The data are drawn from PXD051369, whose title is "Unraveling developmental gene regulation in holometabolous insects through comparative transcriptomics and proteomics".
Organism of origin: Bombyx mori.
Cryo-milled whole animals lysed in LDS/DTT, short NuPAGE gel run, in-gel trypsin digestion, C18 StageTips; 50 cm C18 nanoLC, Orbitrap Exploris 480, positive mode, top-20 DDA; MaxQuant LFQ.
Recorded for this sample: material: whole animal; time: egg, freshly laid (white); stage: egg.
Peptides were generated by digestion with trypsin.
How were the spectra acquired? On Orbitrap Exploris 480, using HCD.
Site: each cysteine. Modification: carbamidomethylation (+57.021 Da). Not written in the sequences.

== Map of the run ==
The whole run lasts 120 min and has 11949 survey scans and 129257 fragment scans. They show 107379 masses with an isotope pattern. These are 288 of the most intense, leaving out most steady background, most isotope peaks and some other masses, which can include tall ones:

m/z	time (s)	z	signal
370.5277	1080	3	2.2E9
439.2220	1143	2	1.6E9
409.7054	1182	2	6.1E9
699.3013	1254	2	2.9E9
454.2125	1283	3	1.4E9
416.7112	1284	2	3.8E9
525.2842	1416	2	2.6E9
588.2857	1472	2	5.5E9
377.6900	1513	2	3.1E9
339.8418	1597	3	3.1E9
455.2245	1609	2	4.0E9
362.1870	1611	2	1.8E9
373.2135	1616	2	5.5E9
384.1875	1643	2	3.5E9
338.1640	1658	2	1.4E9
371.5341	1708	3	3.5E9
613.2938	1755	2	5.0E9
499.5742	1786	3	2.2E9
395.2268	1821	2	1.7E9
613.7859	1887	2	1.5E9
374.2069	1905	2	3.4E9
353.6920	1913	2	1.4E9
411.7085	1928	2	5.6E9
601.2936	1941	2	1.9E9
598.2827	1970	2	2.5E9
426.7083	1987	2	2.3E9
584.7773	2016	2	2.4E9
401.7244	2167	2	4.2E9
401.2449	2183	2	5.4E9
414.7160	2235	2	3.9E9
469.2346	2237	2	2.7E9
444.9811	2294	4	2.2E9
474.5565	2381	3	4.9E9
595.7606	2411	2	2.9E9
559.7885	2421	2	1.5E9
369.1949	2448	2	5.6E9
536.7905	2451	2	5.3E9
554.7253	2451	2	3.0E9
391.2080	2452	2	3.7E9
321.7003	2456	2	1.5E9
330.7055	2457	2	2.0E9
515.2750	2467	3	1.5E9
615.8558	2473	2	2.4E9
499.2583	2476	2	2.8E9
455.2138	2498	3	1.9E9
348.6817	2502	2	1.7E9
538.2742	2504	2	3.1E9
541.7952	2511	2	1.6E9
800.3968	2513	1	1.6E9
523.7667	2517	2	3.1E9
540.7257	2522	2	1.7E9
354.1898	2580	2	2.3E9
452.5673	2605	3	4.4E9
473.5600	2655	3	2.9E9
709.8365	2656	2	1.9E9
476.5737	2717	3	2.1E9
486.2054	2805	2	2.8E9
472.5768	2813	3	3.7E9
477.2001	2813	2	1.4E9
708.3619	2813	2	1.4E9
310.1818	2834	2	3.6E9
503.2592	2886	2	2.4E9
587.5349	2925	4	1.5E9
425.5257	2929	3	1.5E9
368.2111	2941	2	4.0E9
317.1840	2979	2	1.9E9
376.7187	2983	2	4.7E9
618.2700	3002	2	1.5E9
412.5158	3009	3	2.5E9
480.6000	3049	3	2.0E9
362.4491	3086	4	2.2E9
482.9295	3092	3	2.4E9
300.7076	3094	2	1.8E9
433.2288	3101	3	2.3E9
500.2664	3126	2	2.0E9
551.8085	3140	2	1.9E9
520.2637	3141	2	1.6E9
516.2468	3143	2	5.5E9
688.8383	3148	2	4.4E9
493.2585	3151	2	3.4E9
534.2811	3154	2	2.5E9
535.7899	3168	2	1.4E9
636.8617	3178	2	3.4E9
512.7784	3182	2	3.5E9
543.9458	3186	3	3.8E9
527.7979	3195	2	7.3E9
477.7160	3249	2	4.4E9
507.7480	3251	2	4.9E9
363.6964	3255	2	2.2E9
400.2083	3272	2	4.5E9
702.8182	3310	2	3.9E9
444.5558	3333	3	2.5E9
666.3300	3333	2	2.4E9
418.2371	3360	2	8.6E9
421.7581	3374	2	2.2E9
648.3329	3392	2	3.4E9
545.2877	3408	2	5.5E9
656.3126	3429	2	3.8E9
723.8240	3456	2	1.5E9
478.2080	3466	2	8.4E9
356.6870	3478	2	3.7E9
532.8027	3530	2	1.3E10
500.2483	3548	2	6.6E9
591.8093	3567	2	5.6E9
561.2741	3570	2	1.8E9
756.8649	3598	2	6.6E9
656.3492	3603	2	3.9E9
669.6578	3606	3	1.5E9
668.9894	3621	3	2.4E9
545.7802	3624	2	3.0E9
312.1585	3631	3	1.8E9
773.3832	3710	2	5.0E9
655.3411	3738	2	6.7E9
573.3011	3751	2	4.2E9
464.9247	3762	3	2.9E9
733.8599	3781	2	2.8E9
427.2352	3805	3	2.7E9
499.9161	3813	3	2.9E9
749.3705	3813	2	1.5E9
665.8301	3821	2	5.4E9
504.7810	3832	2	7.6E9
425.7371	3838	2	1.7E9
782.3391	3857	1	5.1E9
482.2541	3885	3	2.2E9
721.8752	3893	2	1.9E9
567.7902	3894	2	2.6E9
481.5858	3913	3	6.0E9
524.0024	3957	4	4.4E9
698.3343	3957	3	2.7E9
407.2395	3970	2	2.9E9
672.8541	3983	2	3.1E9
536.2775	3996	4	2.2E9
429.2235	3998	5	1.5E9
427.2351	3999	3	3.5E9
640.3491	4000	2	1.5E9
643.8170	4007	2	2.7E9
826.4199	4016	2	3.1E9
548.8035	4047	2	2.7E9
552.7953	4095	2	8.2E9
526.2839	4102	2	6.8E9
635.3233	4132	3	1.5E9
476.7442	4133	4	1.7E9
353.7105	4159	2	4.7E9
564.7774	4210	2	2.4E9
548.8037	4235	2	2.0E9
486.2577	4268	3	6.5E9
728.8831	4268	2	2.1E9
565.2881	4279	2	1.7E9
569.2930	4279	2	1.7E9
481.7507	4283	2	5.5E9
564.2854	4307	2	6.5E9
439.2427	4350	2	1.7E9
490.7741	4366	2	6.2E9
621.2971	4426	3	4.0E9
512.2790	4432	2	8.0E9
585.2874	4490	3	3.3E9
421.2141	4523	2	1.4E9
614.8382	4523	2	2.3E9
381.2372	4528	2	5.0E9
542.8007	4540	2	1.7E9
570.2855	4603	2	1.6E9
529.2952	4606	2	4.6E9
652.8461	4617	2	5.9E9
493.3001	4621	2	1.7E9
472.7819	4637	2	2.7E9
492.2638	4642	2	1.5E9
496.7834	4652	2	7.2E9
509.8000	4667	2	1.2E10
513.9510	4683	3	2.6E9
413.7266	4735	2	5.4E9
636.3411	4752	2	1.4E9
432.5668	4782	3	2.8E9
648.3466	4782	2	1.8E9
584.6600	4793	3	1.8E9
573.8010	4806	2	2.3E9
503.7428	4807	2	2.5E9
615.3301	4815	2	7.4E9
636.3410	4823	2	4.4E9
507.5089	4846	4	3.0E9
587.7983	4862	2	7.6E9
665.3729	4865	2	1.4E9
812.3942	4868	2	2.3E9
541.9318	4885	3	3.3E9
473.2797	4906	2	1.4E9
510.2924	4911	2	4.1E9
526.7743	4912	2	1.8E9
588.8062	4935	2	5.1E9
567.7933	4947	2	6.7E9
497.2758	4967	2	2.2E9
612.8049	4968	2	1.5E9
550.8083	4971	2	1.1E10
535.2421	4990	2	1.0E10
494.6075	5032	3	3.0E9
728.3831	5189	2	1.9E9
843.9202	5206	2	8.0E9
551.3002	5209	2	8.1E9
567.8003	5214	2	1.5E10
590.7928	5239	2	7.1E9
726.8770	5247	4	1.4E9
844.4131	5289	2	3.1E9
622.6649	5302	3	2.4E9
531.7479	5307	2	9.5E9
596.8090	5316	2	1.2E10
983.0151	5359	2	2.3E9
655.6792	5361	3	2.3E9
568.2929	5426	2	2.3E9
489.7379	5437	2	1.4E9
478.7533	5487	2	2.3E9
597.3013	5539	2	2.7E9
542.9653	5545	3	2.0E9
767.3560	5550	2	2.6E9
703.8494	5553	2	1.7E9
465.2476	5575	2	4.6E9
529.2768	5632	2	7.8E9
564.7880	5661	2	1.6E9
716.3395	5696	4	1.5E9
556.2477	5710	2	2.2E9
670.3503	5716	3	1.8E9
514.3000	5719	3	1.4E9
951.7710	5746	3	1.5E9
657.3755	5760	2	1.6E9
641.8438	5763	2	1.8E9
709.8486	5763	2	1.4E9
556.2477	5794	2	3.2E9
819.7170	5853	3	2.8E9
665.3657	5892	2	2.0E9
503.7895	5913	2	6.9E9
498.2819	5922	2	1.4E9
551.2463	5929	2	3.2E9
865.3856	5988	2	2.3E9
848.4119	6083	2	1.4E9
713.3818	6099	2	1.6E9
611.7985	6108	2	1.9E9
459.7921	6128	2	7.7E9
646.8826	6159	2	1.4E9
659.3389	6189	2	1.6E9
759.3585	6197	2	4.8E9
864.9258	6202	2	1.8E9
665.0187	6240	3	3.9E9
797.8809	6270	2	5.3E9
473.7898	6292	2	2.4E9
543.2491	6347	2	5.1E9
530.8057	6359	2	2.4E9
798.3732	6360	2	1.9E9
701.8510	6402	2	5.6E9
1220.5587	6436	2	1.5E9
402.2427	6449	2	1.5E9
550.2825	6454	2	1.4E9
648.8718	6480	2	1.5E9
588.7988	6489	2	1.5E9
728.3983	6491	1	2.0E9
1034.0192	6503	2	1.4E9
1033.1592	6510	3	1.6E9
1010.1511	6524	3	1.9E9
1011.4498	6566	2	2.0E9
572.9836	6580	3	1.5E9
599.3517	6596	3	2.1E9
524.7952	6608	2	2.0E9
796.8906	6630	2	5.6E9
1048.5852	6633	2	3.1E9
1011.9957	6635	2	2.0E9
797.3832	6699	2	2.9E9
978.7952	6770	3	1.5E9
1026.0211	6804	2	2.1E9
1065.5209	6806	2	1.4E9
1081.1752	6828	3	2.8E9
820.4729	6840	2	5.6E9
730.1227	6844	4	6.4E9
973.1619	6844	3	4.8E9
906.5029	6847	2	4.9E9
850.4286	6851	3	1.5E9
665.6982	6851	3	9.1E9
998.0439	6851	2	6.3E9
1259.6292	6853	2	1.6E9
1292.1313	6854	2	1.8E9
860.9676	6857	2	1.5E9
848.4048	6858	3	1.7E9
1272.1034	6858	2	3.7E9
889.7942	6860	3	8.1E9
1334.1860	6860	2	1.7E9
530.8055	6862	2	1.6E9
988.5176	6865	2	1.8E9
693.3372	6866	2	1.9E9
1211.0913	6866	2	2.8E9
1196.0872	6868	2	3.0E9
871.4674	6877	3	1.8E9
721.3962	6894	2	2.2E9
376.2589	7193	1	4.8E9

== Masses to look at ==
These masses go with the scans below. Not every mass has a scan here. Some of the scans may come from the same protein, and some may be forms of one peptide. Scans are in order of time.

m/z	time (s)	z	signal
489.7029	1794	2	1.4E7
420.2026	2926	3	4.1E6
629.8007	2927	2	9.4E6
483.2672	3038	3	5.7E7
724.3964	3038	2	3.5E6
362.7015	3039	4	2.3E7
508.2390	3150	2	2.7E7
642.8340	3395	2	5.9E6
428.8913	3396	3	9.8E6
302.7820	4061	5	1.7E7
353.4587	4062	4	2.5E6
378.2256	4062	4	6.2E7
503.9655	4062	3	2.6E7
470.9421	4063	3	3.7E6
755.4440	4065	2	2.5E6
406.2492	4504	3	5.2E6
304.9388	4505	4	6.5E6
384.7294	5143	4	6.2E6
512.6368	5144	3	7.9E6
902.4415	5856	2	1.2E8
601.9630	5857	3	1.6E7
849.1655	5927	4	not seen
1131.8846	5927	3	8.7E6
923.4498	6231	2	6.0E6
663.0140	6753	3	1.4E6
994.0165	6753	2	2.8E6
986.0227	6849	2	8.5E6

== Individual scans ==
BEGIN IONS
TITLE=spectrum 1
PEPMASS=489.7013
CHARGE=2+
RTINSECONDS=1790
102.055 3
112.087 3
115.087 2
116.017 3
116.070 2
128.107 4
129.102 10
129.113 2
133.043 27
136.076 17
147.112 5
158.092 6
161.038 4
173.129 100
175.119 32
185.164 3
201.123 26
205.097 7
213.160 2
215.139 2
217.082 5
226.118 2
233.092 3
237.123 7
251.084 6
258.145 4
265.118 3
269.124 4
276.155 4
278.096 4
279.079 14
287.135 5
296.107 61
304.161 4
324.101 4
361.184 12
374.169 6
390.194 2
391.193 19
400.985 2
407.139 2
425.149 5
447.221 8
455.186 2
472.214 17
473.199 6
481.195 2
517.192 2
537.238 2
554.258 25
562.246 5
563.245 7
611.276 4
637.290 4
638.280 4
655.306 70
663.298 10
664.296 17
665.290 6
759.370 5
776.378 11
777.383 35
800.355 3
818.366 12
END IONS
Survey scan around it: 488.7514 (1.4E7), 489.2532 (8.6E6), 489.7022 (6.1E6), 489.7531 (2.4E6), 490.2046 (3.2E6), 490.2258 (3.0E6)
Proposed sequence: CYTYSER
Reliability: secure, 99%
Alternative assignments: none
Explained peaks: 655.306 [y5], 296.107 [a2], 175.119 [y1], 133.043 [a1], 554.258 [y4], 391.193 [y3], 136.076 [immonium Y], 818.366 [y6], 237.123 [internal YT-CO], 158.092 [y1-NH3], 374.169 [y3-NH3], 425.149 [b3], 287.135 [y2-NH3], 217.082 [internal SE], 637.290 [y5-H2O], 304.161 [y2], 324.101 [b2], 638.280 [y5-NH3], 800.355 [y6-H2O], 265.118 [internal YT], 112.087 [immonium R-NH3], 102.055 [immonium E], 407.139 [b3-H2O], 481.195 [internal TYSE], 129.113 [immonium R]

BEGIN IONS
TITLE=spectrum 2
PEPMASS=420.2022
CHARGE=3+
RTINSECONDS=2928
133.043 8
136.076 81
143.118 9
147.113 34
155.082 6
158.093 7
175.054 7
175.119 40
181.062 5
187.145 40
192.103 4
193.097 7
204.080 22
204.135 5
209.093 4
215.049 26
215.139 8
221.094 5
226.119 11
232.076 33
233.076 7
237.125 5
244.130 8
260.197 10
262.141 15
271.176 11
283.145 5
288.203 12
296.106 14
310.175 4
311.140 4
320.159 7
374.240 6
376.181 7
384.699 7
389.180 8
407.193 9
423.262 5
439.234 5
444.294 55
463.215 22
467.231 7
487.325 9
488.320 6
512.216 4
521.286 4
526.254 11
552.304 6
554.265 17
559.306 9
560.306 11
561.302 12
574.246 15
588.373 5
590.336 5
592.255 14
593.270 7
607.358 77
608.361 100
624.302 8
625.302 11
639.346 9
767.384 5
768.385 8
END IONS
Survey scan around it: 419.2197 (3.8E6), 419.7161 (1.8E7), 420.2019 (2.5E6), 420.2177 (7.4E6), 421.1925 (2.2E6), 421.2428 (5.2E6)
Proposed sequence: DKYFLESNDK
Reliability: secure, 99%
Alternative assignments: none
Explained peaks: 136.076 [immonium Y], 147.113 [y1], 463.215 [y4], 554.265 [b4], 262.141 [y2], 574.246 [y5-H2O], 592.255 [y5], 226.119 [b2-H2O], 407.193 [b3], 244.130 [b2], 389.180 [b3-H2O], 376.181 [y3], 439.234 [internal KYF]

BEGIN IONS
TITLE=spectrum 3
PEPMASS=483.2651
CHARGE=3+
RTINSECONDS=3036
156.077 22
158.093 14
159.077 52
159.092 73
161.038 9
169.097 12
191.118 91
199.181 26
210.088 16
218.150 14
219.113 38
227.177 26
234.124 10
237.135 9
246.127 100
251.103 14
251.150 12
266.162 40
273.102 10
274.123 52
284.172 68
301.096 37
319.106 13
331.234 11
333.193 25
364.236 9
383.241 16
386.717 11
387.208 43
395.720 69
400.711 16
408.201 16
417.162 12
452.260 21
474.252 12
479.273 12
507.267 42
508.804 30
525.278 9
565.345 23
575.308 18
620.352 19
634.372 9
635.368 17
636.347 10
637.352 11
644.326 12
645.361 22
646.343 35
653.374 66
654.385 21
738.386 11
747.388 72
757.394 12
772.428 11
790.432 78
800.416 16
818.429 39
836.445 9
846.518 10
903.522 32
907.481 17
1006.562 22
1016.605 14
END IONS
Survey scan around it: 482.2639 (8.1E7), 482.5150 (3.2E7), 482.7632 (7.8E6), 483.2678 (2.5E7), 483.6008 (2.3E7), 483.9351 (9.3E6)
Proposed sequence: GTCILLHGNVVHK
Reliability: secure, 99%
Alternative assignments: none
Explained peaks: 790.432 [y7], 395.720 [y7^2], 284.172 [y2], 653.374 [y6], 159.077 [b2], 387.208 [y7-NH3^2], 266.162 [y2-H2O], 301.096 [b3-H2O], 903.522 [y8], 508.804 [y9^2], 565.345 [y10^2], 645.361 [y11^2], 452.260 [y8^2], 408.201 [internal HGNV], 383.241 [y3], 1016.605 [y9], 319.106 [b3], 636.347 [y6-NH3], 364.236 [internal LLH]
Looks chimeric with: FATADELAK (2+, m/z 483.25): 218.150 [y2], 219.113 [b2], 331.234 [y3], 575.308 [y5], 646.343 [y6], 747.388 [y7], 818.429 [y8]

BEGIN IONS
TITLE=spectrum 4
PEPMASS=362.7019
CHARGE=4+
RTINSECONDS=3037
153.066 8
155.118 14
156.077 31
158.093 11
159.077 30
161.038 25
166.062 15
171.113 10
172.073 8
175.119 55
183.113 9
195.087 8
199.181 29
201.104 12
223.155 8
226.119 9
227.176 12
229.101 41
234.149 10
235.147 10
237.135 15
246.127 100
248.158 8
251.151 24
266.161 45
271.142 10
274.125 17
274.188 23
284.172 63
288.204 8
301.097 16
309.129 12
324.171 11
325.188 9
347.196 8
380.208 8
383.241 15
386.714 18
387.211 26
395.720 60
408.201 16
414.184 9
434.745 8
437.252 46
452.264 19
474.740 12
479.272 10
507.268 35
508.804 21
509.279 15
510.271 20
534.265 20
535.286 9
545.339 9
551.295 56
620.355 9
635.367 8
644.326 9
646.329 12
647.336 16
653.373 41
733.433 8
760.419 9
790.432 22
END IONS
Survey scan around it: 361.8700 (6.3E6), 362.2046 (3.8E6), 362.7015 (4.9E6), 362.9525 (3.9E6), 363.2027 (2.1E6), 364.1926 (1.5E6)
Same neutral mass as scan 3, at another charge and at about the same time. The peaks in common include that scan's b2, y2, y3, y6, y7, y7^2, y8^2 and y9^2.
Proposed sequence: GTCILLHGNVVHK
Reliability: secure, 99%
Alternative assignments: none
Explained peaks: 284.172 [y2], 395.720 [y7^2], 266.161 [y2-H2O], 653.373 [y6], 159.077 [b2], 387.211 [y7-NH3^2], 790.432 [y7], 508.804 [y9^2], 452.264 [y8^2], 408.201 [internal HGNV], 301.097 [b3-H2O], 383.241 [y3], 474.740 [b9-H2O^2], 309.129 [internal HGN], 271.142 [internal GNV], 414.184 [b4-H2O]

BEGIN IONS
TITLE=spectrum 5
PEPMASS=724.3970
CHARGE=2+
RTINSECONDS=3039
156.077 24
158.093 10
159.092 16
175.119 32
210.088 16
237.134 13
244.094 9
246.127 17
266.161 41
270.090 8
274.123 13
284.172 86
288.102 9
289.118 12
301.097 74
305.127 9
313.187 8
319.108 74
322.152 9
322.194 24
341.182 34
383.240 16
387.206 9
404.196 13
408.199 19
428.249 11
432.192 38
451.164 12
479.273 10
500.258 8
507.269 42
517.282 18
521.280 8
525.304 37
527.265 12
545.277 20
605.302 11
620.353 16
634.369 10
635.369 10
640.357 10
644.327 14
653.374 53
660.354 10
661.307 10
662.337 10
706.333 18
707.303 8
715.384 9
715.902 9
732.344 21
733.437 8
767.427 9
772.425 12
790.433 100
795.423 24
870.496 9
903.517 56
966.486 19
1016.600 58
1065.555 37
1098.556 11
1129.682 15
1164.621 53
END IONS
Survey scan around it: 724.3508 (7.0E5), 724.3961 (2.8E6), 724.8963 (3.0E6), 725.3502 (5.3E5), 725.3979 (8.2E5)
The same neutral mass as scan 4, at another charge and at about the same time. Recurring here: scan 4's y2, y3, y6 and y7.
Proposed sequence: GTCILLHGNVVHK
Reliability: secure, 99%
Alternative assignments: none
Explained peaks: 790.433 [y7], 284.172 [y2], 301.097 [b3-H2O], 319.108 [b3], 1016.600 [y9], 903.517 [y8], 1164.621 [b11], 653.374 [y6], 266.161 [y2-H2O], 432.192 [b4], 1065.555 [b10], 795.423 [b7], 545.277 [b5], 408.199 [internal HGNV], 966.486 [b9], 517.282 [a5], 246.127 [internal CI-CO], 383.240 [y3], 1129.682 [y10], 237.134 [internal VH], 404.196 [a4], 274.123 [internal CI], 527.265 [b5-H2O], 767.427 [a7], 387.206 [y7-NH3^2], 313.187 [internal NVV]

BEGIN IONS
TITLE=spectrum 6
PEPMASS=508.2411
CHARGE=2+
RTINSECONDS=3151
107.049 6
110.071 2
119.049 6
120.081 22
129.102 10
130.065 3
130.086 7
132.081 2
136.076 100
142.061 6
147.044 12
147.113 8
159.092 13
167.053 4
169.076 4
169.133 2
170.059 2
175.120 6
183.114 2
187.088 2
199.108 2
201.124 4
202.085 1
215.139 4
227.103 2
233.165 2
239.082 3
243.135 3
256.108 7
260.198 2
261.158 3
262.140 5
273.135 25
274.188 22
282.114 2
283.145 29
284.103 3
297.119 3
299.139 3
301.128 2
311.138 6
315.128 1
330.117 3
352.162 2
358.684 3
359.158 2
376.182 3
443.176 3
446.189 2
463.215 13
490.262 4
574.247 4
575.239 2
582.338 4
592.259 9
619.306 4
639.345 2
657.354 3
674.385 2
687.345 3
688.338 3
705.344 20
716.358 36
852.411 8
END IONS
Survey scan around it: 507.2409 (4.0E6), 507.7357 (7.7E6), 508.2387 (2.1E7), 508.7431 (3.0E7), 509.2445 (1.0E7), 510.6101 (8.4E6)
Compared with scan 2, the neutral mass is about 243.12 Da lighter. Recurring here: that scan's y1, y2, y3, y4 and y5.
Proposed sequence: YFLESNDK
Reliability: secure, 99%
Alternative assignments: none
Explained peaks: 136.076 [immonium Y], 283.145 [a2], 120.081 [immonium F], 705.344 [y6], 463.215 [y4], 129.102 [y1-H2O], 592.259 [y5], 147.113 [y1], 852.411 [y7], 130.086 [y1-NH3], 311.138 [b2], 262.140 [y2], 574.247 [y5-H2O], 215.139 [internal LE-CO], 376.182 [y3], 243.135 [internal LE], 261.158 [internal FL], 233.165 [internal FL-CO], 359.158 [y3-NH3], 446.189 [y4-NH3], 202.085 [internal SN]

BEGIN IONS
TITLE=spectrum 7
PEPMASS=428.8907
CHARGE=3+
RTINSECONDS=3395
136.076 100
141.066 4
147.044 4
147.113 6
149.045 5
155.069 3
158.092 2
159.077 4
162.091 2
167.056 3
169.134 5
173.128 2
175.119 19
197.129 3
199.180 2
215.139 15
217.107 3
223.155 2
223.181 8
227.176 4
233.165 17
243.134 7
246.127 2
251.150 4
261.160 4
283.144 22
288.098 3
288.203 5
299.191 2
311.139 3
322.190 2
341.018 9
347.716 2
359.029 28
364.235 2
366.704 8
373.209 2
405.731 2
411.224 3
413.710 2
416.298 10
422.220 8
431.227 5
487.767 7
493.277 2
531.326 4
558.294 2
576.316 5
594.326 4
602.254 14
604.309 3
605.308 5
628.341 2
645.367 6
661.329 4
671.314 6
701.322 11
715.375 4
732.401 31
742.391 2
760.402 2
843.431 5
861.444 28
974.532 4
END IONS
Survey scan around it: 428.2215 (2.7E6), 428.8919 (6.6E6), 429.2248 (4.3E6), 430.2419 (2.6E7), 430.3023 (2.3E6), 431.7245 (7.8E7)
Relative to scan 6, this peptide measures about 269.18 Da heavier. Recurring here: that scan's b2. Shifted by that mass: scan 6's y1 to 416.298 (y3 here), y2 to 531.326 (y4 here), y3 to 645.367 (y5 here), y4 to 732.401 (y6 here), y5 to 861.444 (y7 here).
Proposed sequence: YFLESNDKIR
Reliability: secure, 99%
Alternative assignments: none
Explained peaks: 136.076 [immonium Y], 732.401 [y6], 861.444 [y7], 283.144 [a2], 175.119 [y1], 233.165 [internal FL-CO], 215.139 [internal LE-CO], 416.298 [y3], 366.704 [y6^2], 422.220 [y7-H2O^2], 243.134 [internal LE], 487.767 [y8^2], 645.367 [y5], 288.203 [y2], 431.227 [y7^2], 843.431 [y7-H2O], 531.326 [y4], 261.160 [internal FL], 715.375 [y6-NH3], 974.532 [y8], 311.139 [b2], 158.092 [y1-NH3], 628.341 [y5-NH3]

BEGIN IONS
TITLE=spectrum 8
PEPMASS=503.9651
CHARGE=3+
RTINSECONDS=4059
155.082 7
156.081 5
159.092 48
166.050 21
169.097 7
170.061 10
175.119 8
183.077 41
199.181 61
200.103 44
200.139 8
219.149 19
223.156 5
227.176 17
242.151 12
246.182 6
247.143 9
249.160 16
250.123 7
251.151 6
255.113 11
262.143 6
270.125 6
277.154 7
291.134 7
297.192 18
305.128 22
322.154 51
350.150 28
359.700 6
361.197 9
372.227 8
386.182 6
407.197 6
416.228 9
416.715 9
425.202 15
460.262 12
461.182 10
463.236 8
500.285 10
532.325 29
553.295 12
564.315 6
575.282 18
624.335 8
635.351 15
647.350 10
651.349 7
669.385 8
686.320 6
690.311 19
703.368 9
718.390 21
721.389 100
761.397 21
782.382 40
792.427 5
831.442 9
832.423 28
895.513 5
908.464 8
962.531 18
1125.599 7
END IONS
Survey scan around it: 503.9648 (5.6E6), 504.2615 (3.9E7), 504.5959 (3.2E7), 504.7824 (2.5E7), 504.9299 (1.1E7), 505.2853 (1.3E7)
Proposed sequence: VGHALHLLHPIFR
Reliability: probable, 90%
Alternative assignments: none
Explained peaks: 532.325 [y4], 460.262 [b5-H2O], 175.119 [y1], 669.385 [y5]

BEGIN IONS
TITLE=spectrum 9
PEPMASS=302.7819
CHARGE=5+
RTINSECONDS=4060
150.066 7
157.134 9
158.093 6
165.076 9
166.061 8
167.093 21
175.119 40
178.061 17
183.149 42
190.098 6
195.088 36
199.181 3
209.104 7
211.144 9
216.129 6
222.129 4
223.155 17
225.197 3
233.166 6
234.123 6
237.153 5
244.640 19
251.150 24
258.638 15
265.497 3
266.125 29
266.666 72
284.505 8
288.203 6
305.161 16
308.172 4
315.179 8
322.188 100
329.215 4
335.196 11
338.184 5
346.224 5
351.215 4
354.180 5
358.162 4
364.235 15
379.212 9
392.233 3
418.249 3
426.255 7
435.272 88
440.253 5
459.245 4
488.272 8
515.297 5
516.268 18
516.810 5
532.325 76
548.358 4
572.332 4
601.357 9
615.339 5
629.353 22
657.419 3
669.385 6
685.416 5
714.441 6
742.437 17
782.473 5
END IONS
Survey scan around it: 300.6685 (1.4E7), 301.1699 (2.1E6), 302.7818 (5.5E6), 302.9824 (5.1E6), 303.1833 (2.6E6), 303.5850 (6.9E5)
The same neutral mass as scan 8, in a different charge state and at about the same time. Shared peaks include that scan's y1, y4 and y5.
Proposed sequence: VGHALHLLHPIFR
Reliability: secure, 99%
Alternative assignments: none
Explained peaks: 322.188 [y2], 435.272 [y3], 532.325 [y4], 266.666 [y4^2], 183.149 [internal PI-CO], 175.119 [y1], 195.088 [internal GH], 266.125 [internal GHA], 251.150 [internal LH], 167.093 [internal GH-CO], 223.155 [internal LH-CO], 305.161 [y2-NH3], 364.235 [internal LHL], 335.196 [y5^2], 379.212 [internal GHAL], 211.144 [internal PI], 209.104 [internal HA], 669.385 [y5], 158.093 [y1-NH3], 516.810 [y8^2], 782.473 [y6], 515.297 [y4-NH3], 615.339 [b6], 459.245 [internal HALH], 308.172 [b6^2], 418.249 [y3-NH3]

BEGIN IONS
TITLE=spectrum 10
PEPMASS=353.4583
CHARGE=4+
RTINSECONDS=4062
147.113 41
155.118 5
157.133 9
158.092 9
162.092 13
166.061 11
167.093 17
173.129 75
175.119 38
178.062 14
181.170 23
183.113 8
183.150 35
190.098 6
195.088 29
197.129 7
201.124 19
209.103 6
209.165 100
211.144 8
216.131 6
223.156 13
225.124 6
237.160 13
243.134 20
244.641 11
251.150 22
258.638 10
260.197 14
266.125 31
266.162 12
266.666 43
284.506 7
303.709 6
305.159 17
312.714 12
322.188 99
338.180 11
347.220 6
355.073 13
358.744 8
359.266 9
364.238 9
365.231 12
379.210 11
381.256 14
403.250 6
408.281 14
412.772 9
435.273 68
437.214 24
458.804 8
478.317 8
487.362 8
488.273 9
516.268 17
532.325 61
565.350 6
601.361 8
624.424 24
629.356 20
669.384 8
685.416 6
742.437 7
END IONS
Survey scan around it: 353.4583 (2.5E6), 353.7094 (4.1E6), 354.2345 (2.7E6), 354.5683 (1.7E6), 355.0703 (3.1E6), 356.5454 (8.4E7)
Compared with scan 9, this peptide measures about 99.07 Da lighter. The two peak together, so the shorter may have broken off the longer in the ion source. The peaks in common include scan 9's y1, y2, y3, y4, y4^2 and y5. Moved by the same mass, divided by the ion's charge: that scan's b6 to 516.268 (b5 here), b6^2 to 258.638 (b5^2 here).
Proposed sequence: GHALHLLHPIFR
Reliability: secure, 99%
Alternative assignments: none
Explained peaks: 322.188 [y2], 435.273 [y3], 532.325 [y4], 266.666 [y4^2], 175.119 [y1], 266.125 [b3], 195.088 [b2], 629.356 [b6], 516.268 [b5], 167.093 [a2], 305.159 [y2-NH3], 379.210 [b4], 258.638 [b5^2], 364.238 [internal LHL], 488.273 [a5], 158.092 [y1-NH3], 601.361 [a6], 669.384 [y5], 742.437 [b7]

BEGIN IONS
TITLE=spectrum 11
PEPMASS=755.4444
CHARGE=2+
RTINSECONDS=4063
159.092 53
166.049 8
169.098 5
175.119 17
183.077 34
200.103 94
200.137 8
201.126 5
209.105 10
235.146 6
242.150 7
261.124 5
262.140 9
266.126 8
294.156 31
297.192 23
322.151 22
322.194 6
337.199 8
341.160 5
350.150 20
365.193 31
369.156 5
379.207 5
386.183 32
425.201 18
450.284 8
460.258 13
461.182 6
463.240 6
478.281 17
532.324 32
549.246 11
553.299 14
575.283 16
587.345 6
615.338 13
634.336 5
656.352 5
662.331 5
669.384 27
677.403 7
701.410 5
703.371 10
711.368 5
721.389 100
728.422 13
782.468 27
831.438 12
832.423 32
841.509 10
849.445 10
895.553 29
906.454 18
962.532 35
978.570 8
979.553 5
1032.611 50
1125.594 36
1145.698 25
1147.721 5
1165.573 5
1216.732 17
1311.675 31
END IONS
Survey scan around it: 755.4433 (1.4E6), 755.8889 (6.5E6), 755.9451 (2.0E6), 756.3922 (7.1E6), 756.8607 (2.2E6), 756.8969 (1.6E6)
The same neutral mass as scan 8, at another charge and at about the same time. The peaks in common include scan 8's y1, y4 and y5.
Proposed sequence: VGHALHLLHPIFR
Reliability: secure, 99%
Alternative assignments: none
Explained peaks: 1032.611 [y8], 532.324 [y4], 365.193 [b4], 294.156 [b3], 895.553 [y7], 669.384 [y5], 782.468 [y6], 1145.698 [y9], 478.281 [b5], 1216.732 [y10], 175.119 [y1], 728.422 [b7], 615.338 [b6], 841.509 [b8], 450.284 [a5], 337.199 [a4], 978.570 [b9], 266.126 [internal GHA], 677.403 [y11^2], 587.345 [a6], 379.207 [internal GHAL]
Looks chimeric with: AQWYLQPAKYDK (2+, m/z 755.89): 200.103 [b2], 262.140 [y2], 386.183 [b3], 425.201 [y3], 549.246 [b4], 553.299 [y4], 662.331 [b5], 721.389 [y6], 849.445 [y7], 962.532 [y8], 1125.594 [y9], 1311.675 [y10]

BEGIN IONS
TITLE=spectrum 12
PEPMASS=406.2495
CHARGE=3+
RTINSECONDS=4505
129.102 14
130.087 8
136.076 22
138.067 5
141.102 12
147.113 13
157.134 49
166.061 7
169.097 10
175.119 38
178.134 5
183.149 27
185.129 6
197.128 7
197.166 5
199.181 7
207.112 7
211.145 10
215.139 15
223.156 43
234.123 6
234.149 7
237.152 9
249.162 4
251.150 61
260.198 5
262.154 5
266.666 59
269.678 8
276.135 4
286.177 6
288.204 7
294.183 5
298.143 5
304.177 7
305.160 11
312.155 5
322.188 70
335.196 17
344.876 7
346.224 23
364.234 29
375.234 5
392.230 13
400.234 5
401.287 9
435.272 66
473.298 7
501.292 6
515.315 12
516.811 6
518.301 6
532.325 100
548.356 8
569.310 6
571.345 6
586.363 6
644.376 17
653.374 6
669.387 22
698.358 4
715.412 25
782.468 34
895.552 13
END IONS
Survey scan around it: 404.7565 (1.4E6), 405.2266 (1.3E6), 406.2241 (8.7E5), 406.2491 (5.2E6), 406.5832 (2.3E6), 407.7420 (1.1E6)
Against scan 10, the neutral mass is about 194.08 Da lighter. Recurring here: scan 10's y1, y4, y4^2 and y5. Shifted by that mass: that scan's b4 to 185.129 (b2 here), b5 to 322.188 (b3 here), b6 to 435.272 (b4 here), b7 to 548.356 (b5 here).
Proposed sequence: ALHLLHPIFR
Reliability: secure, 99%
Alternative assignments: none
Explained peaks: 532.325 [y4], 322.188 [b3], 435.272 [b4], 251.150 [internal LH], 266.666 [y4^2], 157.134 [a2], 223.156 [internal LH-CO], 175.119 [y1], 782.468 [b7], 364.234 [internal LHL], 183.149 [internal PI-CO], 669.387 [y5], 335.196 [y5^2], 895.552 [b8], 305.160 [y2-NH3], 211.145 [internal PI], 548.356 [b5], 304.177 [b3-H2O], 344.876 [y8^3], 501.292 [internal HLLH], 516.811 [y8^2], 185.129 [b2]

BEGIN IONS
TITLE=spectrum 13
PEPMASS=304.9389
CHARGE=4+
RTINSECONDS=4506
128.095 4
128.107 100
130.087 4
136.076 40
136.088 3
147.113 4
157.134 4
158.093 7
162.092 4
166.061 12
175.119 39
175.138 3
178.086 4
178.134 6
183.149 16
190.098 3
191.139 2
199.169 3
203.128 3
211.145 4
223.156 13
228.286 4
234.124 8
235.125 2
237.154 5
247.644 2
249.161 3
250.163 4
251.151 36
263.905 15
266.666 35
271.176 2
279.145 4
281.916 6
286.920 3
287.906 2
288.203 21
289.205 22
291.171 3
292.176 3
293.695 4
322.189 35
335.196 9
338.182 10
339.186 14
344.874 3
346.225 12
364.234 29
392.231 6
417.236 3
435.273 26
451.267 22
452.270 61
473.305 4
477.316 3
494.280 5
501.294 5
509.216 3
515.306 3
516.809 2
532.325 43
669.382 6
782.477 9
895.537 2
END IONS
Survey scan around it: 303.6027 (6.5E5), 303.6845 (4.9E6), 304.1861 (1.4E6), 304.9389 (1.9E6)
The same neutral mass as scan 12, in a different charge state and at about the same time. The peaks in common include that scan's b7, y1, y4, y4^2, y5, y5^2, y8^2 and y8^3.
Proposed sequence: ALHLLHPIFR
Reliability: probable, 95%
Alternative assignments: ALHLLHPFIR (outside chance, 5%)
The peaks leave doubt about the order of one residue pair.
Explained peaks, taking the likeliest candidate: 532.325 [y4], 175.119 [y1], 322.189 [b3], 266.666 [y4^2], 364.234 [internal LHL], 435.273 [b4], 335.196 [y5^2], 782.477 [b7], 158.093 [y1-NH3], 669.382 [y5], 501.294 [internal HLLH], 157.134 [a2], 477.316 [internal LHLL], 515.306 [y4-NH3], 344.874 [y8^3], 516.809 [y8^2]

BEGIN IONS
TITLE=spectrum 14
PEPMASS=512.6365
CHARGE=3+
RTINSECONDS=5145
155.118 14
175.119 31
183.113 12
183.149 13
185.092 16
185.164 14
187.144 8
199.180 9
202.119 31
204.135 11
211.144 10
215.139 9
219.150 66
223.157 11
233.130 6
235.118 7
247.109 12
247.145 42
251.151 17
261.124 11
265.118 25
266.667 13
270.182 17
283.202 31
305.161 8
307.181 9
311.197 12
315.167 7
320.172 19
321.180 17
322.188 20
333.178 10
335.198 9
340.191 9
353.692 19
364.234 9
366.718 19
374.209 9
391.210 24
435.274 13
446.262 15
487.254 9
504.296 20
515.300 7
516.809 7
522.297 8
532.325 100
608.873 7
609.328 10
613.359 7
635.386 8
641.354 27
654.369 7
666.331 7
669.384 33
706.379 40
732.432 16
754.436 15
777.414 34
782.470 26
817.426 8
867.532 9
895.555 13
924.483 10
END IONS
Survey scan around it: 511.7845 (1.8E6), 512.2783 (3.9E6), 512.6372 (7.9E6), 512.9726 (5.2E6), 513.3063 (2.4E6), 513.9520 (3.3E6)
Compared with scan 11, the neutral mass is about 26.01 Da heavier. Shared peaks include that scan's y1, y4, y5, y6 and y7. Shifted by that mass: scan 11's b3 to 320.172, b4 to 391.210, b5 to 504.296, b6 to 641.354, b7 to 754.436.
Proposed sequence: [Delta:H(2)C(2)]-VGHALHLLHPIFR
Reliability: probable, 90%
Alternative assignments: none
Explained peaks: 532.325 [y4], 669.384 [y5], 175.119 [y1], 641.354 [b6], 782.470 [y6], 391.210 [b4], 322.188 [y2], 504.296 [b5], 320.172 [b3], 321.180 [b6^2], 251.151 [internal LH], 754.436 [b7], 155.118 [a2], 266.667 [y4^2], 183.149 [internal PI-CO], 895.555 [y7], 435.274 [y3], 183.113 [b2], 223.157 [internal LH-CO], 211.144 [internal PI], 335.198 [y5^2], 364.234 [internal LHL], 305.161 [y2-NH3], 613.359 [a6], 516.809 [y8^2], 515.300 [y4-NH3], 235.118 [internal HP], 608.873 [y10^2]

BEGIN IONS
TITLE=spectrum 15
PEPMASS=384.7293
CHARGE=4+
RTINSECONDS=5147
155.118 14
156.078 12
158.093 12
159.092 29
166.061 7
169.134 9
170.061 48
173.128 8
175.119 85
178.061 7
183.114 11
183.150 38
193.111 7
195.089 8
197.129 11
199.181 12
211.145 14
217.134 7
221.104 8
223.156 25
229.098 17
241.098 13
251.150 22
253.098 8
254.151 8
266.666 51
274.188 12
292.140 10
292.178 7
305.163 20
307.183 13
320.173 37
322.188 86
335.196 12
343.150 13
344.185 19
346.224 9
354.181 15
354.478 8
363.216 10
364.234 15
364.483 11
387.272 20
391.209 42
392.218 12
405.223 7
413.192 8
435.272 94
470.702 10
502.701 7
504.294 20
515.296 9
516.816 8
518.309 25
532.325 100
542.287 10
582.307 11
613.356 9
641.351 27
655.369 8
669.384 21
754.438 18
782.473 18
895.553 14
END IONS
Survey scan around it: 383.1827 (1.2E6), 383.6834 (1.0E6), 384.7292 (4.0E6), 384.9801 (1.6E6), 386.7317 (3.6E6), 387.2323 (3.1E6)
Same neutral mass as scan 14, at another charge and at about the same time. Recurring here: scan 14's y2, y3, y4, y4^2, y5, y5^2, y6 and y7.
Proposed sequence: [Delta:H(2)C(2)]-VGHALHLLHPIFR
Reliability: probable, 90%
Alternative assignments: none
Explained peaks: 532.325 [y4], 435.272 [y3], 322.188 [y2], 175.119 [y1], 266.666 [y4^2], 391.209 [b4], 183.150 [internal PI-CO], 320.173 [b3], 641.351 [b6], 223.156 [internal LH-CO], 251.150 [internal LH], 669.384 [y5], 305.163 [y2-NH3], 504.294 [b5], 754.438 [b7], 782.473 [y6], 364.234 [internal LHL], 211.145 [internal PI], 155.118 [a2], 895.553 [y7], 335.196 [y5^2], 158.093 [y1-NH3], 183.114 [b2], 363.216 [a4], 515.296 [y4-NH3], 613.356 [a6], 195.089 [internal GH], 292.178 [a3]

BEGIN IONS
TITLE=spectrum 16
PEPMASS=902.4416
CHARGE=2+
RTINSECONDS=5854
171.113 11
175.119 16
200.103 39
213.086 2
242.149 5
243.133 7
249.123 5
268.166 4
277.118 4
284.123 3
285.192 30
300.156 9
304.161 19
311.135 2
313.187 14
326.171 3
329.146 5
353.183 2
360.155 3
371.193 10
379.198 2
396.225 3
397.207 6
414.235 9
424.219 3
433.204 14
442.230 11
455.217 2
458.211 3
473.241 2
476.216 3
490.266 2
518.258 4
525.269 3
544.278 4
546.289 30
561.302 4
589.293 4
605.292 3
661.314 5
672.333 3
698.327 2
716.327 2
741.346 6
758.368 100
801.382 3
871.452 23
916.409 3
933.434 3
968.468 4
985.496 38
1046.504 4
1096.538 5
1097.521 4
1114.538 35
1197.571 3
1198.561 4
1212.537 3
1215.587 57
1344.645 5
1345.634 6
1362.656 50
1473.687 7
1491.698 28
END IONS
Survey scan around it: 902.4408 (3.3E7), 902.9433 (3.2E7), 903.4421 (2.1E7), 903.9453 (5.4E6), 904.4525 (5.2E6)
Proposed sequence: AAGLEFTENLPDIEER
Reliability: secure, 99%
Alternative assignments: none
Explained peaks: 758.368 [y6], 1215.587 [y10], 1362.656 [y11], 200.103 [b3], 985.496 [y8], 1114.538 [y9], 285.192 [a4], 546.289 [y4], 1491.698 [y12], 871.452 [y7], 304.161 [y2], 175.119 [y1], 433.204 [y3], 313.187 [b4], 171.113 [internal GL], 442.230 [b5], 371.193 [internal AGLE], 414.235 [a5], 300.156 [internal GLE], 1473.687 [y12-H2O], 243.133 [internal LE], 741.346 [y6-NH3], 1345.634 [y11-NH3], 249.123 [internal FT], 1344.645 [y11-H2O], 661.314 [y5], 242.149 [internal AGL], 1097.521 [y9-NH3], 561.302 [a6], 277.118 [internal EF], 968.468 [y8-NH3], 1198.561 [y10-NH3], 589.293 [b6], 672.333 [b7-H2O], 424.219 [b5-H2O], 326.171 [internal LPD], 916.409 [b9-NH3], 801.382 [b8-H2O], 933.434 [b9], 1197.571 [y10-H2O], 213.086 [internal PD], 455.217 [internal PDIE]

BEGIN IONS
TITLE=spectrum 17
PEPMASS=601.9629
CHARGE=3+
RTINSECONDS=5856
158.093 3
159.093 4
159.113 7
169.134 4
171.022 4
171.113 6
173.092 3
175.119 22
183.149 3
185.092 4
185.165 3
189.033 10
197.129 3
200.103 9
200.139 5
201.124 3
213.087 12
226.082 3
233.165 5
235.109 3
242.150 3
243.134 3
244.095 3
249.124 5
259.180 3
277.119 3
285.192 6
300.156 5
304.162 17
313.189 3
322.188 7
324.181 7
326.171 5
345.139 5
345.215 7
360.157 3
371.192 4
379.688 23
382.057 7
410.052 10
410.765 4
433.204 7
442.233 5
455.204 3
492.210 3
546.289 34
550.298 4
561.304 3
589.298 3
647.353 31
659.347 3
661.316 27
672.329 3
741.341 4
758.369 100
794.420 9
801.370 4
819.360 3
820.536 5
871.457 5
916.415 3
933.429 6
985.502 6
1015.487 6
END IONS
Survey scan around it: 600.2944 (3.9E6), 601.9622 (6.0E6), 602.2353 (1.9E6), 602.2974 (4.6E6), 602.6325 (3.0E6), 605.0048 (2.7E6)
The same neutral mass as scan 16, in a different charge state and at about the same time. The peaks in common include scan 16's y1, y2, y3, y4, y5, y6, y7 and y8.
Proposed sequence: AAGLEFTENLPDIEER
Reliability: secure, 99%
Alternative assignments: none
Explained peaks: 758.369 [y6], 546.289 [y4], 661.316 [y5], 379.688 [y6^2], 175.119 [y1], 304.162 [y2], 213.087 [internal PD], 200.103 [b3], 433.204 [y3], 285.192 [a4], 171.113 [internal GL], 985.502 [y8], 933.429 [b9], 326.171 [internal LPD], 871.457 [y7], 345.139 [internal TEN], 442.233 [b5], 249.124 [internal FT], 300.156 [internal GLE], 185.092 [internal PD-CO], 741.341 [y6-NH3], 371.192 [internal AGLE], 916.415 [b9-NH3], 158.093 [y1-NH3], 226.082 [internal EN-H2O], 243.134 [internal LE], 277.119 [internal EF], 672.329 [b7-H2O], 313.189 [b4], 589.298 [b6], 244.095 [internal EN], 561.304 [a6], 242.150 [internal AGL], 492.210 [internal FTEN]

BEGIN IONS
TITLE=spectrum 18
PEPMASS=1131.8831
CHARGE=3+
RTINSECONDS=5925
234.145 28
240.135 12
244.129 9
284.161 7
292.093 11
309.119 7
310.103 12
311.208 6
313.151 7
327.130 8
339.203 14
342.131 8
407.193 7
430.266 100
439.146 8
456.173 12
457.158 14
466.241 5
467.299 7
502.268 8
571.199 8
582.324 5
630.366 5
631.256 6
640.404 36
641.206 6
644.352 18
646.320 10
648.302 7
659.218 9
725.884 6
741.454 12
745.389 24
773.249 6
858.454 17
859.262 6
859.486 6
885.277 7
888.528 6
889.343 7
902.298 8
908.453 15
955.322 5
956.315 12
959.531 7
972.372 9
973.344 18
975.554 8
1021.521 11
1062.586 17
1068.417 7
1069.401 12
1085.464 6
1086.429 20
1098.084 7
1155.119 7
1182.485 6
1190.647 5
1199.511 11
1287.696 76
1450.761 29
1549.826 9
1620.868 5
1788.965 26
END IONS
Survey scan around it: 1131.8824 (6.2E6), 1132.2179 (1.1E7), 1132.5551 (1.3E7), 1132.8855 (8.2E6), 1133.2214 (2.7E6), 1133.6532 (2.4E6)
Proposed sequence: NPDEDSDEALIYDKPAAVYPQSSFTPIPVSK
Reliability: secure, 99%
Alternative assignments: none
Explained peaks: 430.266 [y4], 1287.696 [y12], 640.404 [y6], 1450.761 [y13], 234.145 [y2], 1788.965 [y17], 1086.429 [b10], 973.344 [b9], 644.352 [y12^2], 1062.586 [y10], 457.158 [internal PDED], 339.203 [internal PAAV], 456.173 [b4], 240.135 [internal PAA], 741.454 [y7], 1069.401 [b10-NH3], 310.103 [b3-NH3], 956.315 [b9-NH3], 1199.511 [b11], 1549.826 [y14], 244.129 [internal DK], 659.218 [internal PDEDSD], 571.199 [b5], 342.131 [internal PDE], 975.554 [y9], 902.298 [b8], 327.130 [b3], 502.268 [internal PAAVY], 439.146 [b4-NH3], 1098.084 [y20^2], 885.277 [b8-NH3], 284.161 [internal PVS], 309.119 [b3-H2O], 1068.417 [b10-H2O], 648.302 [internal PQSSFT], 407.193 [internal YDK], 313.151 [internal PQS], 641.206 [b6-NH3], 725.884 [y13^2], 1182.485 [b11-NH3], 888.528 [y8], 1190.647 [y11], 1620.868 [y15], 955.322 [b9-H2O]

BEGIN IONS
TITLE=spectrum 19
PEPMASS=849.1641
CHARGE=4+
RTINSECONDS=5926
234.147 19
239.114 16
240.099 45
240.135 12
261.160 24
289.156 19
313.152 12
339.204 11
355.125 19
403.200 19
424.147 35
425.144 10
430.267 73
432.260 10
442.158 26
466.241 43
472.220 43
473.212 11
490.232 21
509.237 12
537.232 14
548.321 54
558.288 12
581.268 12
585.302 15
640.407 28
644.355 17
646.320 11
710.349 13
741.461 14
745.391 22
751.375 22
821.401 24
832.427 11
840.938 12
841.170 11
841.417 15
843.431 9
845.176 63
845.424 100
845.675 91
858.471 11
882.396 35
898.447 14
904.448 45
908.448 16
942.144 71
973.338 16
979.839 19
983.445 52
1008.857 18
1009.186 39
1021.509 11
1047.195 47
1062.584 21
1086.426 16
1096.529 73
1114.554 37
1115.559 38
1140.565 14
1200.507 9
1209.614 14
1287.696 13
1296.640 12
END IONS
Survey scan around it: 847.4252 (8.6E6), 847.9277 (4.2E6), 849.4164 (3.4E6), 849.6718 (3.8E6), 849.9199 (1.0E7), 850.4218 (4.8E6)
Same neutral mass as scan 18, at another charge and at about the same time. Recurring here: scan 18's b10, y2, y4, y6, y7, y10, y12 and y12^2.
Proposed sequence: NPDEDSDEALIYDKPAAVYPQSSFTPIPVSK
Reliability: probable, 90%
Alternative assignments: none
Explained peaks: 430.267 [y4], 640.407 [y6], 1062.584 [y10], 234.147 [y2], 644.355 [y12^2], 1086.426 [b10], 973.338 [b9], 741.461 [y7], 1287.696 [y12]

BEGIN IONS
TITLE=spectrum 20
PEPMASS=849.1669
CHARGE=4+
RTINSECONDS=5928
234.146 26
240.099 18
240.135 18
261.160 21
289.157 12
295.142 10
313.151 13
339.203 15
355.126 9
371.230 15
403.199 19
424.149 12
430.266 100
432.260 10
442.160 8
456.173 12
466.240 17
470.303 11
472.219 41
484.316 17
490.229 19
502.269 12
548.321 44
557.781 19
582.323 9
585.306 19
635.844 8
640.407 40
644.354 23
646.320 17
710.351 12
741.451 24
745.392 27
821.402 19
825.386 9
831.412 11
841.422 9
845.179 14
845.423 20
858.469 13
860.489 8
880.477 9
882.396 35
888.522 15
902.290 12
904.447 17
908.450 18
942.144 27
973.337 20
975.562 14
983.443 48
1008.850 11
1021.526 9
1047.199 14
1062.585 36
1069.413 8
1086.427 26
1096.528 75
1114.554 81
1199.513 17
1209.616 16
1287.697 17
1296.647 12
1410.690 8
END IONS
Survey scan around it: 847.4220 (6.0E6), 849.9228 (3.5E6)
Same neutral mass as scan 18, at another charge and at about the same time. The peaks in common include that scan's y4, y6, y7, y8, y9, y10, y12 and y12^2.
Proposed sequence: NPDEDSDEALIYDKPAAVYPQSSFTPIPVSK
Reliability: probable, 90%
Alternative assignments: none
Explained peaks: 430.266 [y4], 640.407 [y6], 1062.585 [y10], 234.146 [y2], 1086.427 [b10], 741.451 [y7], 644.354 [y12^2], 973.337 [b9], 240.135 [internal PAA], 1199.513 [b11], 1287.697 [y12], 371.230 [y7^2], 888.522 [y8], 339.203 [internal PAAV], 975.562 [y9], 313.151 [internal PQS], 456.173 [b4], 502.269 [internal PAAVY], 295.142 [internal PQS-H2O], 635.844 [y12-NH3^2], 1069.413 [b10-NH3]

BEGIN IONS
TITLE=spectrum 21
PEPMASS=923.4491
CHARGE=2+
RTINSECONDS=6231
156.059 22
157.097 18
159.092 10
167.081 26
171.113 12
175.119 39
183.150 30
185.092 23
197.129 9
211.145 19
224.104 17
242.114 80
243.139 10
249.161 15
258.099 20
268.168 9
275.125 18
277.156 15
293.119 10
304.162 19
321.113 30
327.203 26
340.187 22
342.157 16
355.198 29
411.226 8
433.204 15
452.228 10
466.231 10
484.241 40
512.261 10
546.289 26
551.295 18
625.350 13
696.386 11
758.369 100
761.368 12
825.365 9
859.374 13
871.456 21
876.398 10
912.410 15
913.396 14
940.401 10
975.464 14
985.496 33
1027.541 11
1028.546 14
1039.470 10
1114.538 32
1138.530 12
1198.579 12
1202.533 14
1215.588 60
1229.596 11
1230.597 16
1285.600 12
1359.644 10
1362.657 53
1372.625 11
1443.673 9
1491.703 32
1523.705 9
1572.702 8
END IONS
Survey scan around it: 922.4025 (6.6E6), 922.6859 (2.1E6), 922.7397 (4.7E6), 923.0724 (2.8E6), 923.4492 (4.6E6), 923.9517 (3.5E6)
Against scan 16, the neutral mass is about 42.02 Da heavier. Recurring here: scan 16's y4, y6, y7, y8, y9, y10, y11 and y12. Moved by the same mass: scan 16's b3 to 242.114, b4 to 355.198, b5 to 484.241.
Proposed sequence: [Acetyl]-AAGLEFTENLPDIEER
Reliability: probable, 85%
Alternative assignments: something else (outside chance, 15%)
Explained peaks: 758.369 [y6], 242.114 [b3], 1215.588 [y10], 1362.657 [y11], 484.241 [b5], 175.119 [y1], 985.496 [y8], 1114.538 [y9], 1491.703 [y12], 183.150 [internal LP-CO], 355.198 [b4], 546.289 [y4], 167.081 [b2-H2O], 327.203 [a4], 185.092 [b2], 871.456 [y7], 304.162 [y2], 211.145 [internal LP], 157.097 [a2], 224.104 [b3-H2O], 433.204 [y3], 171.113 [internal GL], 466.231 [b5-H2O]

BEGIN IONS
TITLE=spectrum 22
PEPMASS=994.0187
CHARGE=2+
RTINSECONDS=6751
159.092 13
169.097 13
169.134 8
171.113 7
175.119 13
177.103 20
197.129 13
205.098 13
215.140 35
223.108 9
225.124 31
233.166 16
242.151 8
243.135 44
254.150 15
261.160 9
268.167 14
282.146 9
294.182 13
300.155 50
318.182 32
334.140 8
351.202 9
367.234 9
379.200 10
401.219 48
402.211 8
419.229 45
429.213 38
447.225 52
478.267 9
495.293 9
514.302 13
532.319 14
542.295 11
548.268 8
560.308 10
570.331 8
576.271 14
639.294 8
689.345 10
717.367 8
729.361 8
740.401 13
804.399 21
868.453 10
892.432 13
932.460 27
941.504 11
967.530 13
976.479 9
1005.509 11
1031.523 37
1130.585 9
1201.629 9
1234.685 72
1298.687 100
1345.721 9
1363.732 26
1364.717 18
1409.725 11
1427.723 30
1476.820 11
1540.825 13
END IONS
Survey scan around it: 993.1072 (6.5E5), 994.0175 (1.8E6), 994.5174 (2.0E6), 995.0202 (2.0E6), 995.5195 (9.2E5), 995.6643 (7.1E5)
Proposed sequence: ELGFIEPAVVQSM[Oxidation]YIFK
Reliability: secure, 99%
Alternative assignments: none
Explained peaks: 1298.687 [y11], 1234.685 [y11-CH4SO], 447.225 [b4], 300.155 [b3], 419.229 [a4], 243.135 [b2], 429.213 [b4-H2O], 1031.523 [y8], 215.140 [a2], 318.182 [internal LGF], 225.124 [b2-H2O], 1427.723 [y12], 932.460 [y7], 1363.732 [y12-CH4SO], 804.399 [y6], 177.103 [internal GF-CO], 233.166 [internal FI-CO], 268.167 [internal PAV], 967.530 [y8-CH4SO], 205.098 [internal GF], 294.182 [y2], 740.401 [y6-CH4SO], 1540.825 [y13], 169.097 [internal PA], 1476.820 [y13-CH4SO], 1409.725 [y12-H2O], 542.295 [b5-H2O], 560.308 [b5], 868.453 [y7-CH4SO], 689.345 [b6], 1130.585 [y9], 282.146 [b3-H2O], 1201.629 [y10], 261.160 [internal FI], 367.234 [internal PAVV], 495.293 [internal PAVVQ], 570.331 [y4], 717.367 [y5], 171.113 [internal LG]

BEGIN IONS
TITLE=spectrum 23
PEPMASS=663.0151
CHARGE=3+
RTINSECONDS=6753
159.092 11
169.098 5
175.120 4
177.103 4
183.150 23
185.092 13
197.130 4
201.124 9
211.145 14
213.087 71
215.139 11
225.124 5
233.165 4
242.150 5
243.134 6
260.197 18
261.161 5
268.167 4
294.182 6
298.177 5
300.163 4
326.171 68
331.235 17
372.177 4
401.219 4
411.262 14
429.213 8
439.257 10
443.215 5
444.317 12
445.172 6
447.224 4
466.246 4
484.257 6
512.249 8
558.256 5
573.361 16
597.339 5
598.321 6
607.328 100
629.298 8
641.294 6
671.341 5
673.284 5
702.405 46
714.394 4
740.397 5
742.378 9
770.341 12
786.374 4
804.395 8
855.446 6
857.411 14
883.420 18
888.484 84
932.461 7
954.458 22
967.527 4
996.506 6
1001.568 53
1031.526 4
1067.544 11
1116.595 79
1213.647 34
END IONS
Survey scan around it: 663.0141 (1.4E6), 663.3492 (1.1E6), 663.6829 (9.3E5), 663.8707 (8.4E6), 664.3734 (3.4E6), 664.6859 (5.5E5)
The same neutral mass as scan 22, in a different charge state and at about the same time. The peaks in common include scan 22's b2, b4, y2, y6, y7 and y8.
Proposed sequence: ELGFIEPAVVQSM[Oxidation]YIFK
Reliability: probable, 90%
Alternative assignments: none
Explained peaks: 215.139 [a2], 429.213 [b4-H2O], 804.395 [y6], 932.461 [y7], 243.134 [b2], 294.182 [y2], 740.397 [y6-CH4SO], 671.341 [b6-H2O], 225.124 [b2-H2O], 1031.526 [y8], 447.224 [b4], 967.527 [y8-CH4SO]
Looks chimeric with: LPDLWEELAIK (2+, m/z 663.87): 211.145 [b2], 260.197 [y2], 326.171 [b3], 331.235 [y3], 439.257 [b4], 444.317 [y4], 573.361 [y5], 702.405 [y6], 883.420 [b7], 888.484 [y7], 996.506 [b8], 1001.568 [y8], 1067.544 [b9], 1116.595 [y9], 1213.647 [y10]

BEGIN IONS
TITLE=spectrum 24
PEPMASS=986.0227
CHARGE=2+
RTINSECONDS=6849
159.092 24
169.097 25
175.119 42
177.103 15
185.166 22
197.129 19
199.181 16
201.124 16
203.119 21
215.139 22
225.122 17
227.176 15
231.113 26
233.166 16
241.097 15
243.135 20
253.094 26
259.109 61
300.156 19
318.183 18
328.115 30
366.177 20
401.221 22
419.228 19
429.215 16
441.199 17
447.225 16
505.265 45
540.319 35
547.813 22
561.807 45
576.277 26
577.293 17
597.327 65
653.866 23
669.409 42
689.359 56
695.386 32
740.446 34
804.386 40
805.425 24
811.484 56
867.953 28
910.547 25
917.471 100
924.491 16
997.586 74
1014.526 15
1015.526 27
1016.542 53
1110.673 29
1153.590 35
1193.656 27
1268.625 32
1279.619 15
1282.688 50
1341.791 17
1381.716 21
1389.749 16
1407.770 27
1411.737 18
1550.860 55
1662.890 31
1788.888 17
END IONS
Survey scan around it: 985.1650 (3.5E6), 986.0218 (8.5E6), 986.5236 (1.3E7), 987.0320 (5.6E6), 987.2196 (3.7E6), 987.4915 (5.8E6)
Against scan 22, the neutral mass is about 15.99 Da lighter. The peaks in common include scan 22's b2, b3, b4 and b6. Shifted by that mass: that scan's y8 to 1015.526, y11 to 1282.688, y12 to 1411.737.
Proposed sequence: ELGFIEPAVVQSMYIFK
Reliability: probable, 90%
Alternative assignments: none
Explained peaks: 689.359 [b6], 1282.688 [y11], 1015.526 [y8], 215.139 [a2], 243.135 [b2], 300.156 [b3], 419.228 [a4], 1411.737 [y12], 225.122 [b2-H2O], 429.215 [b4-H2O], 447.225 [b4]

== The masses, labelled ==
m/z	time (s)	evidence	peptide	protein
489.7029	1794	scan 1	CYTYSER	Phytanoyl-CoA dioxygenase domain-containing protein 1 (A0A8R2GD98)
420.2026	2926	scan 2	DKYFLESNDK	Phytanoyl-CoA dioxygenase domain-containing protein 1 (A0A8R2GD98)
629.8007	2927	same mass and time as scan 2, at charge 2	DKYFLESNDK	Phytanoyl-CoA dioxygenase domain-containing protein 1 (A0A8R2GD98)
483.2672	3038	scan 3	GTCILLHGNVVHK	Phytanoyl-CoA dioxygenase domain-containing protein 1 (A0A8R2GD98)
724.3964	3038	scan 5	GTCILLHGNVVHK	Phytanoyl-CoA dioxygenase domain-containing protein 1 (A0A8R2GD98)
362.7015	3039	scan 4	GTCILLHGNVVHK	Phytanoyl-CoA dioxygenase domain-containing protein 1 (A0A8R2GD98)
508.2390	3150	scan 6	YFLESNDK	Phytanoyl-CoA dioxygenase domain-containing protein 1 (A0A8R2GD98)
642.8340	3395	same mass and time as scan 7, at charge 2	YFLESNDKIR	Phytanoyl-CoA dioxygenase domain-containing protein 1 (A0A8R2GD98)
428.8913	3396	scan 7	YFLESNDKIR	Phytanoyl-CoA dioxygenase domain-containing protein 1 (A0A8R2GD98)
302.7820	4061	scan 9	VGHALHLLHPIFR	Phytanoyl-CoA dioxygenase domain-containing protein 1 (A0A8R2GD98)
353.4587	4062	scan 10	GHALHLLHPIFR	Phytanoyl-CoA dioxygenase domain-containing protein 1 (A0A8R2GD98)
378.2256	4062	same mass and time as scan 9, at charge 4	VGHALHLLHPIFR	Phytanoyl-CoA dioxygenase domain-containing protein 1 (A0A8R2GD98)
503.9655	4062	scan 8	VGHALHLLHPIFR	Phytanoyl-CoA dioxygenase domain-containing protein 1 (A0A8R2GD98)
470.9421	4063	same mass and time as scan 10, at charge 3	GHALHLLHPIFR	Phytanoyl-CoA dioxygenase domain-containing protein 1 (A0A8R2GD98)
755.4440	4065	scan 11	VGHALHLLHPIFR	Phytanoyl-CoA dioxygenase domain-containing protein 1 (A0A8R2GD98)
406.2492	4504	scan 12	ALHLLHPIFR	Phytanoyl-CoA dioxygenase domain-containing protein 1 (A0A8R2GD98)
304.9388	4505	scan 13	ALHLLHPIFR	Phytanoyl-CoA dioxygenase domain-containing protein 1 (A0A8R2GD98)
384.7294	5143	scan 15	[Delta:H(2)C(2)]-VGHALHLLHPIFR	Phytanoyl-CoA dioxygenase domain-containing protein 1 (A0A8R2GD98)
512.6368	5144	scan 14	[Delta:H(2)C(2)]-VGHALHLLHPIFR	Phytanoyl-CoA dioxygenase domain-containing protein 1 (A0A8R2GD98)
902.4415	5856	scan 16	AAGLEFTENLPDIEER	Phytanoyl-CoA dioxygenase domain-containing protein 1 (A0A8R2GD98)
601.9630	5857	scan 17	AAGLEFTENLPDIEER	Phytanoyl-CoA dioxygenase domain-containing protein 1 (A0A8R2GD98)
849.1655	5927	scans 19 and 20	NPDEDSDEALIYDKPAAVYPQSSFTPIPVSK	Phytanoyl-CoA dioxygenase domain-containing protein 1 (A0A8R2GD98)
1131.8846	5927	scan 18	NPDEDSDEALIYDKPAAVYPQSSFTPIPVSK	Phytanoyl-CoA dioxygenase domain-containing protein 1 (A0A8R2GD98)
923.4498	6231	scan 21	[Acetyl]-AAGLEFTENLPDIEER	Phytanoyl-CoA dioxygenase domain-containing protein 1 (A0A8R2GD98)
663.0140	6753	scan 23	ELGFIEPAVVQSM[Oxidation]YIFK	Phytanoyl-CoA dioxygenase domain-containing protein 1 (A0A8R2GD98)
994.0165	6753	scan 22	ELGFIEPAVVQSM[Oxidation]YIFK	Phytanoyl-CoA dioxygenase domain-containing protein 1 (A0A8R2GD98)
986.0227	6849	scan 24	ELGFIEPAVVQSMYIFK	Phytanoyl-CoA dioxygenase domain-containing protein 1 (A0A8R2GD98)

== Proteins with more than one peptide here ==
- Scans 1, 2, 3, 4, 5, 6, 7, 8, 9, 10, 11, 12, 13, 14, 15, 16, 17, 18, 19, 20, 21, 22, 23 and 24: 11 peptides of Phytanoyl-CoA dioxygenase domain-containing protein 1 (A0A8R2GD98). These scans cover residues 75-90, 103-114, 139-158, 165-181 and 240-283 of its 332 residues.